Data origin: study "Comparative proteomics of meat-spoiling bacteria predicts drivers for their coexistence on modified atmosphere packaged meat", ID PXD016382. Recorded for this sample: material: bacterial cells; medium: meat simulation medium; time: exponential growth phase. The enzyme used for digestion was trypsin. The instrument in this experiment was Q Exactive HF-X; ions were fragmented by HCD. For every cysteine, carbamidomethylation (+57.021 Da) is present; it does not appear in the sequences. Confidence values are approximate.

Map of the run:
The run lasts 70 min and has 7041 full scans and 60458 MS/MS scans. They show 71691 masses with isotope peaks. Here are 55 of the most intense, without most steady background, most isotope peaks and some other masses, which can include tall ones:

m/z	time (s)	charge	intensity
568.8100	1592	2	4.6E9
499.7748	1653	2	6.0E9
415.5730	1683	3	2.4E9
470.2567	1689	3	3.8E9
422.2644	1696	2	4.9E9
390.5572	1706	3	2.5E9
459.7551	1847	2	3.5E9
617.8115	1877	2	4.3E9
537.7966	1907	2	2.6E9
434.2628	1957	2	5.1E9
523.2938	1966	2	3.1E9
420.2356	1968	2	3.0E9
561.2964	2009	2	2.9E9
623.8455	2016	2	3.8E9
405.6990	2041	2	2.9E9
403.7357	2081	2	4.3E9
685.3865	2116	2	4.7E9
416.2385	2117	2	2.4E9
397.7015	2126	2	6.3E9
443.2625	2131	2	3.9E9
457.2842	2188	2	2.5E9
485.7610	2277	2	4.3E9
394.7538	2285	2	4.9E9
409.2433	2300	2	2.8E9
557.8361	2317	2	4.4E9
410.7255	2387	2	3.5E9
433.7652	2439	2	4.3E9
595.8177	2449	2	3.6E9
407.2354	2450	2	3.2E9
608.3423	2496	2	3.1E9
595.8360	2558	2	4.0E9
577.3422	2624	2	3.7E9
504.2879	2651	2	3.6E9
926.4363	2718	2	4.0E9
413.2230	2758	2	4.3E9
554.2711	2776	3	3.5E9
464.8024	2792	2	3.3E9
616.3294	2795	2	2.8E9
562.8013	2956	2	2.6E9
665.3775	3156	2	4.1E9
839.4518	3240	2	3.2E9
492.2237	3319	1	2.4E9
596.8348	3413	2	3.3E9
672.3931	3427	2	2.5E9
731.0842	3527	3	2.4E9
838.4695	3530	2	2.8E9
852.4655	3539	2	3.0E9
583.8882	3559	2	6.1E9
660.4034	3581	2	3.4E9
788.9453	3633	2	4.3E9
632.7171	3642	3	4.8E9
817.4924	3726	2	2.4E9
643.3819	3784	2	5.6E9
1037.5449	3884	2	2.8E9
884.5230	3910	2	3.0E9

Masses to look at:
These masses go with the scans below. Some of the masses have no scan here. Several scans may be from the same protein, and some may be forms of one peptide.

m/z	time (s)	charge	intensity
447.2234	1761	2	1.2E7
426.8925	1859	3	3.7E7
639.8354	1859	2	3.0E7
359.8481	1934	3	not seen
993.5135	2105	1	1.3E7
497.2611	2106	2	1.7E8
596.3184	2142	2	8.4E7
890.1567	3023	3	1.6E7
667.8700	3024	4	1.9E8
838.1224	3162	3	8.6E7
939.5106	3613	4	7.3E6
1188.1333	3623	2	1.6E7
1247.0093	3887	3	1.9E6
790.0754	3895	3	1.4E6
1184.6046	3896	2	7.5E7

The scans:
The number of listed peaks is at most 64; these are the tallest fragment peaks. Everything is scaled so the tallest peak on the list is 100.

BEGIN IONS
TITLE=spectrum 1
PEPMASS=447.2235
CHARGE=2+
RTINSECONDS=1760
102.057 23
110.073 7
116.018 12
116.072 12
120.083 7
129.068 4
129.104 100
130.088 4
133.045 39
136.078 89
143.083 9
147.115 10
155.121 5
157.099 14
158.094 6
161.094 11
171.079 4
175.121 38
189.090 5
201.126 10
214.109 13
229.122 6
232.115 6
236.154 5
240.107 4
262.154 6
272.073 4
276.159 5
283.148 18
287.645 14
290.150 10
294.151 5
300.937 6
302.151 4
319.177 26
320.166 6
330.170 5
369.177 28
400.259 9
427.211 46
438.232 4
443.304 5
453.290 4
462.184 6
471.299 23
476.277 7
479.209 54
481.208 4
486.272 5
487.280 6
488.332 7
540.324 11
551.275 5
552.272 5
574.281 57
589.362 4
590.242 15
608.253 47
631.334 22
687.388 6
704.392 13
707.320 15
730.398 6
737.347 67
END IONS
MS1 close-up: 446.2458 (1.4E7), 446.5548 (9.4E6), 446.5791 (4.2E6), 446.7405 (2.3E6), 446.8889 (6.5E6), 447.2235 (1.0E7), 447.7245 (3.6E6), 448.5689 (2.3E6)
Annotated peaks: 175.121 (y1 +R), 290.150 (y2 +D), 427.211 (y3 +H), 574.281 (y4 +F), 287.645 (y4++), 737.347 (y5 +Y), 369.177 (y5++), 157.099 (b2 +GV), 320.166 (b3 +Y), 158.094 (y1-NH3), 302.151 (b3-H2O), 129.104 (a2), 110.073 (H immonium), 120.083 (F immonium), 136.078 (Y immonium)
Putative IDs:
1) GVYFHDR (95%)
Source protein: DNA-directed RNA polymerase subunit beta (rpoB, A0A1D2JV75)

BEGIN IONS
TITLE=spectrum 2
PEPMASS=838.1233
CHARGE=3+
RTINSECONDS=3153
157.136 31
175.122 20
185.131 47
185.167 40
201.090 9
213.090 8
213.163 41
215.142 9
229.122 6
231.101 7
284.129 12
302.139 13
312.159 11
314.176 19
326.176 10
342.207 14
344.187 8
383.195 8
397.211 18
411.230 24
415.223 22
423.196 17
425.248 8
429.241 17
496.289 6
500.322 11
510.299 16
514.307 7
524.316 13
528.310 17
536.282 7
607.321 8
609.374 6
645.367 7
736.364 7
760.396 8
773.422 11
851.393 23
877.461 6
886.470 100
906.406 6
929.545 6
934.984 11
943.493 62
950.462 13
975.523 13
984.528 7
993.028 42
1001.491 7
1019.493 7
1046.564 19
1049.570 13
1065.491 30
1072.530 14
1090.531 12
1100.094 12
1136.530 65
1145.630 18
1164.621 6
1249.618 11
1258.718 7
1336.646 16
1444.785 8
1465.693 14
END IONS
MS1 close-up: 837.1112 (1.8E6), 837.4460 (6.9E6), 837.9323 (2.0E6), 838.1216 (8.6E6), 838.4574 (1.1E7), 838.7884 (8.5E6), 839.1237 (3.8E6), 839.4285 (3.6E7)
Annotated peaks: 175.122 (y1 +R), 645.367 (y5), 760.396 (y6 +D), 975.523 (y8 +SK), 1046.564 (y9 +A), 1145.630 (y10 +V), 1258.718 (y11 +I), 1444.785 (y13 +GE), 773.422 (y14++ +T), 886.470 (y16++ +PE), 943.493 (y17++ +N), 993.028 (y18++ +V), 1049.570 (y19++ +L), 1100.094 (y20++ +T), 1164.621 (y21++ +E), 185.131 (b2 +LA), 314.176 (b3 +E), 415.223 (b4 +T), 528.310 (b5 +L), 877.461 (y16-H2O++), 934.984 (y17-NH3++), 397.211 (b4-H2O), 510.299 (b5-H2O), 609.374 (b6-H2O), 157.136 (a2), 185.167 (int(LV-CO)), 201.090 (int(AE)), 213.090 (int(ET-H2O)), 213.163 (int(LV)), 215.142 (int(TL)), 229.122 (int(LD)), 231.101 (int(ET)), 284.129 (int(AET-H2O)), 302.139 (int(AET)), 326.176 (int(ETL-H2O)), 342.207 (int(EIV)), 344.187 (int(ETL))
Putative IDs:
1) LAETLVNPETGEIVASKDEILDR (99%)
Source protein: DNA-directed RNA polymerase subunit beta (rpoB, A0A1D2JV75)

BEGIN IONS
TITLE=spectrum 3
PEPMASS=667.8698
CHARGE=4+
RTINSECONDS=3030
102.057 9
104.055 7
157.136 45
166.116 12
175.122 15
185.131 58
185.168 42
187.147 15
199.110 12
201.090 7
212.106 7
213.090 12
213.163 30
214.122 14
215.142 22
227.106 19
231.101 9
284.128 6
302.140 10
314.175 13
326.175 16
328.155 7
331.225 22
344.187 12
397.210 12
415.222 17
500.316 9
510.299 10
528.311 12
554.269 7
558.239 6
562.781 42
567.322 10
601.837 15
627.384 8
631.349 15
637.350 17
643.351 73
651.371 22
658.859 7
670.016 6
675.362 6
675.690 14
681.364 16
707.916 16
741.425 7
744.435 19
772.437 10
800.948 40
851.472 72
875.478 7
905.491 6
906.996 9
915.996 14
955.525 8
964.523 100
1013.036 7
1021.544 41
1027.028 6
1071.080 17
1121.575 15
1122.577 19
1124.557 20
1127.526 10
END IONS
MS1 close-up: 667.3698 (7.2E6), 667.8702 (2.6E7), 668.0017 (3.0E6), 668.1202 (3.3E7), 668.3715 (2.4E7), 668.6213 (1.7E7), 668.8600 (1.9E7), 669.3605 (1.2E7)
Compared with scan 2, this peptide measures about 156.10 Da heavier. Shared peaks include that scan's b2, b3, b4, b5 and y1. Moved by the same mass, divided by the ion's charge: scan 2's y14++ to 851.472 (y15++ here), y16++ to 964.523 (y17++ here), y17++ to 1021.544 (y18++ here), y18++ to 1071.080 (y19++ here).
Annotated peaks: 175.122 (y1 +R), 331.225 (y2 +R), 166.116 (y2++), 601.837 (y10++), 651.371 (y11++ +V), 707.916 (y12++ +I), 772.437 (y13++ +E), 800.948 (y14++ +G), 851.472 (y15++ +T), 915.996 (y16++ +E), 964.523 (y17++ +P), 643.351 (y17+++), 1021.544 (y18++ +N), 681.364 (y18+++), 1071.080 (y19++ +V), 185.131 (b2 +LA), 314.175 (b3 +E), 415.222 (b4 +T), 528.311 (b5 +L), 627.384 (b6 +V), 741.425 (b7 +N), 906.996 (y16-H2O++), 955.525 (y17-H2O++), 1013.036 (y18-NH3++), 397.210 (b4-H2O), 510.299 (b5-H2O), 157.136 (a2), 500.316 (a5), 185.168 (int(LV-CO)), 187.147 (int(TL-CO)), 199.110 (int(PE-CO)), 201.090 (int(AE)), 212.106 (int(NP)), 213.090 (int(ET-H2O)), 213.163 (int(LV)), 214.122 (int(VN)), 215.142 (int(TL)), 227.106 (int(PE)), 231.101 (int(ET)), 284.128 (int(AET-H2O)), 302.140 (int(AET)), 326.175 (int(ETL-H2O)), 328.155 (int(PET)), 344.187 (int(ETL)), 102.057 (E immonium)
Putative IDs:
1) LAETLVNPETGEIVASKDEILDRR (99%)
Source protein: DNA-directed RNA polymerase subunit beta (rpoB, A0A1D2JV75)

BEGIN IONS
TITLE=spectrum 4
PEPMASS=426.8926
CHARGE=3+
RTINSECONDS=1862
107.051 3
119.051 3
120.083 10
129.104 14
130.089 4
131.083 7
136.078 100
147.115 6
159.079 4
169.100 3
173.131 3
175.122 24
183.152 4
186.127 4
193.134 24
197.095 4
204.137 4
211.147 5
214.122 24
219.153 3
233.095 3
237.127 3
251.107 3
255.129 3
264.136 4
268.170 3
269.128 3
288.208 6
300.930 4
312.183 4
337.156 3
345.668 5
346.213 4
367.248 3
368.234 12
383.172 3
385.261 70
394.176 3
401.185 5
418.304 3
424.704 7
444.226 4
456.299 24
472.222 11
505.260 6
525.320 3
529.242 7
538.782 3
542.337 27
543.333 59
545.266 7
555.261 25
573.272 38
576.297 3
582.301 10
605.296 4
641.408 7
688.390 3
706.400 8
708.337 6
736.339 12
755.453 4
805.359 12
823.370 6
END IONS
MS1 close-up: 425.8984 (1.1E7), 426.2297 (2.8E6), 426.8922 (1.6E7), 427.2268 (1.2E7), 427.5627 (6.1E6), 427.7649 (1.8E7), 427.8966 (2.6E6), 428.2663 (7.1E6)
Annotated peaks: 175.122 (y1 +R), 288.208 (y2 +L), 385.261 (y3 +P), 193.134 (y3++), 456.299 (y4 +A), 543.333 (y5 +S), 706.400 (y6 +Y), 401.185 (b3 +ERD), 472.222 (b4 +A), 573.272 (b5 +T), 736.339 (b6 +Y), 823.370 (b7 +S), 367.248 (y3-H2O), 368.234 (y3-NH3), 525.320 (y5-H2O), 688.390 (y6-H2O), 269.128 (b2-NH3), 383.172 (b3-H2O), 555.261 (b5-H2O), 805.359 (b7-H2O), 444.226 (a4), 708.337 (a6), 131.083 (int(SA-CO)), 159.079 (int(SA)), 169.100 (int(AP)), 183.152 (int(PL-CO)), 211.147 (int(PL)), 233.095 (int(YS-H2O)), 251.107 (int(YS)), 136.078 (Y immonium)
Putative IDs:
1) ERDATYSAPLR (99%)
Source protein: DNA-directed RNA polymerase subunit beta (rpoB, A0A1D2JV75)
Probable co-eluting peptide: VNVPVAQK/2 at m/z 427.76, with 147.115 (y1), 214.122 (b2), 346.213 (y3), 542.337 (y5), 641.408 (y6), 755.453 (y7)

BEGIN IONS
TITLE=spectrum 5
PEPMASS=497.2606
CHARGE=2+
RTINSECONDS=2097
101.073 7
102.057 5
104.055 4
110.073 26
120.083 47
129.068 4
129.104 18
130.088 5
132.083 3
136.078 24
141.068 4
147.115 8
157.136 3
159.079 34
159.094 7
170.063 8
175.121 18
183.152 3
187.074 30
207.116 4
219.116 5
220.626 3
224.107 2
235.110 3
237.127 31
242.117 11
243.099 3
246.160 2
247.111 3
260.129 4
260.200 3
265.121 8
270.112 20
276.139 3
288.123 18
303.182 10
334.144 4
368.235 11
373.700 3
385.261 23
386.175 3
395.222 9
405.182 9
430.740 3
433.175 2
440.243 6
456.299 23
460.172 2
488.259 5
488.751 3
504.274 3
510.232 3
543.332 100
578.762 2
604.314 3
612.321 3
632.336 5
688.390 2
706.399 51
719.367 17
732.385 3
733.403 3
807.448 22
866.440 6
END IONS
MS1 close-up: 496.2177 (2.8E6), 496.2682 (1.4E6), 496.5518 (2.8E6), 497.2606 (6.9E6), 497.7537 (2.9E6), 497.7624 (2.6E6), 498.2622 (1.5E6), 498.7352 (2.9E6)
Compared with scan 4, this peptide measures about 285.15 Da lighter. Shared peaks include that scan's y1, y3, y4, y5 and y6. Shifted by that mass: that scan's b4 to 187.074 (b2 here), b5 to 288.123 (b3 here).
Annotated peaks: 175.121 (y1 +R), 385.261 (y3 +PL), 456.299 (y4 +A), 543.332 (y5 +S), 706.399 (y6 +Y), 807.448 (y7 +T), 187.074 (b2 +DA), 288.123 (b3 +T), 368.235 (y3-NH3), 688.390 (y6-H2O), 395.222 (y7-H2O++), 430.740 (y8-H2O++), 270.112 (b3-H2O), 433.175 (b4-H2O), 159.079 (a2), 260.129 (a3), 488.259 (p-H2O++), 488.751 (p-NH3++), 237.127 (int(TY-CO)), 247.111 (int(TY-H2O)), 265.121 (int(TY)), 136.078 (Y immonium)
Putative IDs:
1) DATYSAPLR (99%)
Source protein: DNA-directed RNA polymerase subunit beta (rpoB, A0A1D2JV75)
Probable co-eluting peptide: GAFSQDEIK/2 at m/z 497.75, with 129.068 (b2), 147.115 (y1), 260.200 (y2), 276.139 (b3), 504.274 (y4), 632.336 (y5), 719.367 (y6), 866.440 (y7)

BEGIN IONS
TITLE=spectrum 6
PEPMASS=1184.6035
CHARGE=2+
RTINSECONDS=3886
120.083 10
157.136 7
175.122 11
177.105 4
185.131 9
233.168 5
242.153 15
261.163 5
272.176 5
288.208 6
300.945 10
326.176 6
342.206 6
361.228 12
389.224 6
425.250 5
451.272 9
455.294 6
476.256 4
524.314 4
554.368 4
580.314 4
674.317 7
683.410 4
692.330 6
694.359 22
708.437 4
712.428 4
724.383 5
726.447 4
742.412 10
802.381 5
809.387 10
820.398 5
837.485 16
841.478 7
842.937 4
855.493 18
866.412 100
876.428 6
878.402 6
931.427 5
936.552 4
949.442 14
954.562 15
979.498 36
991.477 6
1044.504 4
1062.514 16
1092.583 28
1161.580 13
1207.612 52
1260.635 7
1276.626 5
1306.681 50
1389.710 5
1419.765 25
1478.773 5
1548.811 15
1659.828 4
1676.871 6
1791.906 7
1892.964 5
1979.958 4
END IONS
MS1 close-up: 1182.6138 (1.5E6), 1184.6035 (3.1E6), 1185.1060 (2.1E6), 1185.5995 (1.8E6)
Annotated peaks: 175.122 (y1 +R), 288.208 (y2 +L), 451.272 (y3 +Y), 580.314 (y4 +E), 694.359 (y5 +N), 809.387 (y6 +D), 866.412 (y7 +G), 979.498 (y8 +I), 1092.583 (y9 +L), 1207.612 (y10 +D), 1306.681 (y11 +V), 1419.765 (y12 +I), 1548.811 (y13 +E), 1676.871 (y14 +Q), 1791.906 (y15 +D), 1892.964 (y16 +T), 185.131 (b2 +AL), 242.153 (b3 +G), 389.224 (b4 +F), 476.256 (b5 +S), 692.330 (b7 +TD), 820.398 (b8 +Q), 949.442 (b9 +E), 1062.514 (b10 +I), 1276.626 (b12 +VD), 1389.710 (b13 +L), 1659.828 (y14-NH3), 674.317 (b7-H2O), 802.381 (b8-H2O), 931.427 (b9-H2O), 1044.504 (b10-H2O), 157.136 (a2), 361.228 (a4), 342.206 (int(EIV)), 120.083 (F immonium)
Putative IDs:
1) ALGFSTDQEIVDLIGDNEYLR (99%)
Source protein: DNA-directed RNA polymerase subunit beta (rpoB, A0A1D2JV75)

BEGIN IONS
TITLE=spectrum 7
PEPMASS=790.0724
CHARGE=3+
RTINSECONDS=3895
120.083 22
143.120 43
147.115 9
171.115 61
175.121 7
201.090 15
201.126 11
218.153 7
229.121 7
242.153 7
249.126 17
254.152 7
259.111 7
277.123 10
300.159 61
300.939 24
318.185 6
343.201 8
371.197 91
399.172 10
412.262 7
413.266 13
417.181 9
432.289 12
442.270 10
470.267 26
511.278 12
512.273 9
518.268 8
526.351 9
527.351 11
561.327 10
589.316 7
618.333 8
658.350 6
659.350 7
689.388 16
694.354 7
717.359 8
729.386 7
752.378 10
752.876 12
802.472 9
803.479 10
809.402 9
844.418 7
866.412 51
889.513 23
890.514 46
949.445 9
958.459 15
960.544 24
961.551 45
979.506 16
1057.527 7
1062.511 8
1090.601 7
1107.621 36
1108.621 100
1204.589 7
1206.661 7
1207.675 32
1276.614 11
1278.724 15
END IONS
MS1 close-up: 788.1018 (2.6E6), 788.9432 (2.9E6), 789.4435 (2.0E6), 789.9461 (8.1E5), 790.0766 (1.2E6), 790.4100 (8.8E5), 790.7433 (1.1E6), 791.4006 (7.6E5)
Same neutral mass as scan 6, in a different charge state and at about the same time. The peaks in common include scan 6's b9, b10, b12, y1, y5, y6, y7 and y8.
Annotated peaks: 175.121 (y1 +R), 694.354 (y5), 809.402 (y6 +D), 866.412 (y7 +G), 979.506 (y8 +I), 242.153 (b3 +ALG), 949.445 (b9), 1062.511 (b10 +I), 1276.614 (b12 +VD), 120.083 (F immonium)
Putative IDs:
1) ALGFSTDQEIVDLIGDNEYLR (90%)
Source protein: DNA-directed RNA polymerase subunit beta (rpoB, A0A1D2JV75)
Probable co-eluting peptide: AVEAVFASIQETLAK/2 at m/z 788.94, with 147.115 (y1), 171.115 (b2), 218.153 (y2), 300.159 (b3), 371.197 (b4), 432.289 (y4), 470.267 (b5), 561.327 (y5), 689.388 (y6), 802.472 (y7), 889.513 (y8), 960.544 (y9), 1107.621 (y10)

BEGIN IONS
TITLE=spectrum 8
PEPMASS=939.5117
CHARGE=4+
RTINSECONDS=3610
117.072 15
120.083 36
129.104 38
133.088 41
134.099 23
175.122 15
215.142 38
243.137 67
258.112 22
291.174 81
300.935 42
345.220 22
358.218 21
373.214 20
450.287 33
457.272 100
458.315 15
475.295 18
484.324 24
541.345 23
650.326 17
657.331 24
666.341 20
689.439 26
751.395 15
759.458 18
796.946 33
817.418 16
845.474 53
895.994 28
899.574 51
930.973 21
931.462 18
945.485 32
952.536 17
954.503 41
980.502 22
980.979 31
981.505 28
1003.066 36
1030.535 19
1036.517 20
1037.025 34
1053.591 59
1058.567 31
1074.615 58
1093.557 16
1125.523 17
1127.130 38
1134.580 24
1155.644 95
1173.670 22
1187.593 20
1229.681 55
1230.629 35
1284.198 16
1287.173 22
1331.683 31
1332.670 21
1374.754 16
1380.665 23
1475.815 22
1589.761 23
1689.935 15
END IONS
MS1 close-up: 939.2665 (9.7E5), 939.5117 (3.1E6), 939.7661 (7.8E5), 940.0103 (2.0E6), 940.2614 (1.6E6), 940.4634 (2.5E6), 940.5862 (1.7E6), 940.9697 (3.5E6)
Annotated peaks: 475.295 (y4), 689.439 (y6 +TI), 345.220 (y6++), 899.574 (y8 +PI), 450.287 (y8++), 796.946 (y15++), 1689.935 (y16 +P), 845.474 (y16++), 895.994 (y17++ +T), 952.536 (y18++ +L), 1003.066 (y19++ +T), 1053.591 (y20++ +T), 1127.130 (y21++ +F), 1155.644 (y22++ +G), 1284.198 (y25++ +SGL), 541.345 (b5), 817.418 (b7 +M(ox)E), 945.485 (b8 +Q), 1058.567 (b9 +L), 1187.593 (b10 +E), 1331.683 (b12 +SG), 666.341 (b12++), 751.395 (b14++ +LG), 129.104 (y1-H2O), 457.272 (y4-H2O), 657.331 (b12-H2O++), 120.083 (F immonium)
Putative IDs:
1) KLDAIM(ox)EQLESGLGFTTLTPHGGALEEPITIQSIK with an M+1 precursor (90%)
Source protein: DNA-directed RNA polymerase subunit beta (rpoB, A0A1D2JV75)

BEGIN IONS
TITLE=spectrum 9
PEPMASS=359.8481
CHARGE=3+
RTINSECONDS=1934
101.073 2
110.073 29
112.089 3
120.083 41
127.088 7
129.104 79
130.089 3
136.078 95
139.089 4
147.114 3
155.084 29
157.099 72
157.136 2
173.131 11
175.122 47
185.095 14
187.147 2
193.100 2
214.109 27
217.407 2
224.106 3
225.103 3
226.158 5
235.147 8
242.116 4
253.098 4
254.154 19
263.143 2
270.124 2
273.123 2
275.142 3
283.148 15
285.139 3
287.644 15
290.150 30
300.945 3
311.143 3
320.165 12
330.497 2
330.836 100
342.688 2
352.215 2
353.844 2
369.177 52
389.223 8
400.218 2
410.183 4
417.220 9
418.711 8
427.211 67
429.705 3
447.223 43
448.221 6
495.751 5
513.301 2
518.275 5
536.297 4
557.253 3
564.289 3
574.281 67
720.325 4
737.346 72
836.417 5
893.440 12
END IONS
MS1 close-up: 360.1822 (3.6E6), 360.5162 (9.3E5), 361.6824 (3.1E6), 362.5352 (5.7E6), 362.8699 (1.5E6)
Compared with scan 1, this peptide measures about 184.09 Da heavier. Shared peaks include scan 1's y1, y2, y3, y4, y4++, y5 and y5++.
Annotated peaks: 175.122 (y1 +R), 290.150 (y2 +D), 427.211 (y3 +H), 214.109 (y3++), 574.281 (y4 +F), 287.644 (y4++), 737.346 (y5 +Y), 369.177 (y5++), 836.417 (y6 +V), 418.711 (y6++), 893.440 (y7 +G), 447.223 (y7++), 495.751 (y8++ +P), 330.836 (y8+++), 185.095 (b2 +SP), 242.116 (b3 +G), 273.123 (y2-NH3), 410.183 (y3-NH3), 557.253 (y4-NH3), 720.325 (y5-NH3), 224.106 (b3-H2O), 157.099 (a2), 353.844 (p-H2O+++), 127.088 (int(PG-CO)), 155.084 (int(PG)), 225.103 (int(HD-CO)), 235.147 (int(VY-CO)), 253.098 (int(HD)), 254.154 (int(PGV)), 263.143 (int(VY)), 283.148 (int(YF-CO)), 285.139 (int(FH)), 311.143 (int(YF)), 320.165 (int(GVY)), 417.220 (int(PGVY)), 564.289 (int(PGVYF)), 110.073 (H immonium), 112.089 (R-NH3 immonium), 120.083 (F immonium), 136.078 (Y immonium)
Putative IDs:
1) SPGVYFHDR (99%)
Source protein: DNA-directed RNA polymerase subunit beta (rpoB, A0A1D2JV75)

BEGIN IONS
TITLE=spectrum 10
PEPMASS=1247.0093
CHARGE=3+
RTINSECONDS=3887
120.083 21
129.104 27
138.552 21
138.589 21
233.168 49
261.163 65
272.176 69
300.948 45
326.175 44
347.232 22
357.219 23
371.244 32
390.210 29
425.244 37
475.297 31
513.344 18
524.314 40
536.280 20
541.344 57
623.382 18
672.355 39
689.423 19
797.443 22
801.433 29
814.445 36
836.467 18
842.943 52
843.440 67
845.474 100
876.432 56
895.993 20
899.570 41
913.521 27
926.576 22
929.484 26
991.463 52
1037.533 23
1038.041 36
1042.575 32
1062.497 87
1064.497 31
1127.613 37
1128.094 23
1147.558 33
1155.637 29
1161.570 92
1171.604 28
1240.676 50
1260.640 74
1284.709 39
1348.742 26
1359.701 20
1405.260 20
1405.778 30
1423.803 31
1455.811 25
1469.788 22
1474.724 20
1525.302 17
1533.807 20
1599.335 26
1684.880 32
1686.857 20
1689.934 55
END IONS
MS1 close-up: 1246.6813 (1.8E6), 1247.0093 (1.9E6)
Annotated peaks: 347.232 (y3 +SIK), 475.297 (y4 +Q), 689.423 (y6 +TI), 899.570 (y8 +PI), 1455.811 (y14), 1689.934 (y16 +PH), 845.474 (y16++), 895.993 (y17++ +T), 1155.637 (y22++), 1240.676 (y24++ +GL), 1348.742 (y26++ +ES), 1405.260 (y27++ +L), 1533.807 (y29++ +EQ), 1599.335 (y30++ +M), 357.219 (b3 +KLD), 541.344 (b5 +AI), 801.433 (b7 +ME), 929.484 (b8 +Q), 1042.575 (b9 +L), 1171.604 (b10 +E), 1525.302 (b29++), 129.104 (y1-H2O), 836.467 (y16-H2O++), 524.314 (b5-NH3), 513.344 (a5), 120.083 (F immonium)
Putative IDs:
1) KLDAIMEQLESGLGFTTLTPHGGALEEPITIQSIK with an M+1 precursor (90%)
Source protein: DNA-directed RNA polymerase subunit beta (rpoB, A0A1D2JV75)

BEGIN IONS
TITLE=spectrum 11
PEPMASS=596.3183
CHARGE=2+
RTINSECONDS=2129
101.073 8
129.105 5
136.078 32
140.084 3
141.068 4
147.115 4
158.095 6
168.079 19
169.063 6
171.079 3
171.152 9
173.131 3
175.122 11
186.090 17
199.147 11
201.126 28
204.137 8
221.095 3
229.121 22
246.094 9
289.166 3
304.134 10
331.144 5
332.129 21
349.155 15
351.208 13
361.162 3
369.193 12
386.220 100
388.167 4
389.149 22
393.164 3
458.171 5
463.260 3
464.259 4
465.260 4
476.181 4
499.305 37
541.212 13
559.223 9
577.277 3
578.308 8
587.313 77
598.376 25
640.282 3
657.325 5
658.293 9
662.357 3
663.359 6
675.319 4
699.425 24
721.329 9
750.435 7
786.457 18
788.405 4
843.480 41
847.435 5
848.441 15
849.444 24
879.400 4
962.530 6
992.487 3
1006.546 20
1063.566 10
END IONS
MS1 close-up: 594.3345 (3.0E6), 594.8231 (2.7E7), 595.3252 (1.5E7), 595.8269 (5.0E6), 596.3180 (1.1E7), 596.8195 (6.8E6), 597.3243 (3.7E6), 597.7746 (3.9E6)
Annotated peaks: 175.122 (y1 +R), 289.166 (y2 +N), 386.220 (y3 +P), 499.305 (y4 +I), 598.376 (y5 +V), 699.425 (y6 +T), 786.457 (y7 +S), 843.480 (y8 +G), 1006.546 (y9 +Y), 1063.566 (y10 +G), 186.090 (b2 +QG), 349.155 (b3 +Y), 369.193 (y3-NH3), 168.079 (b2-H2O), 169.063 (b2-NH3), 331.144 (b3-H2O), 332.129 (b3-NH3), 388.167 (b4-H2O), 389.149 (b4-NH3), 476.181 (b5-NH3), 675.319 (b7-H2O), 788.405 (b8-H2O), 101.073 (a1), 158.095 (a2), 587.313 (p-H2O++), 173.131 (int(TV-CO)), 201.126 (int(TV)), 221.095 (int(GY)), 136.078 (Y immonium)
Putative IDs:
1) QGYGSTVIPNR (99%)
Source protein: DNA-directed RNA polymerase subunit beta (rpoB, A0A1D2JV75)

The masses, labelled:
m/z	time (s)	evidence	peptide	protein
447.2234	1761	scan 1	GVYFHDR	rpoB
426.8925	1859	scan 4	ERDATYSAPLR	rpoB
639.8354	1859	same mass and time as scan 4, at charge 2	ERDATYSAPLR	rpoB
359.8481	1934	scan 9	SPGVYFHDR	rpoB
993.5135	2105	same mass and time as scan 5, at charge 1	DATYSAPLR	rpoB
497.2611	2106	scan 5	DATYSAPLR	rpoB
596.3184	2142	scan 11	QGYGSTVIPNR	rpoB
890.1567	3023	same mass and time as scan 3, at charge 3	LAETLVNPETGEIVASKDEILDRR	rpoB
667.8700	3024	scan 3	LAETLVNPETGEIVASKDEILDRR	rpoB
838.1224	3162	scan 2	LAETLVNPETGEIVASKDEILDR	rpoB
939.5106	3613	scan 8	KLDAIM(ox)EQLESGLGFTTLTPHGGALEEPITIQSIK with an M+1 precursor	rpoB
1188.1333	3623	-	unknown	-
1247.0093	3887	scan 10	KLDAIMEQLESGLGFTTLTPHGGALEEPITIQSIK with an M+1 precursor	rpoB
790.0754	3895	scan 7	ALGFSTDQEIVDLIGDNEYLR	rpoB
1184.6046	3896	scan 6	ALGFSTDQEIVDLIGDNEYLR	rpoB

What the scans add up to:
- Scans 1, 2, 3, 4, 5, 6, 7, 8, 9, 10 and 11: 9 peptides of DNA-directed RNA polymerase subunit beta (rpoB, A0A1D2JV75). These scans cover residues 83-93, 141-149, 156-166, 198-218 and 290-348 of its 1186 residues.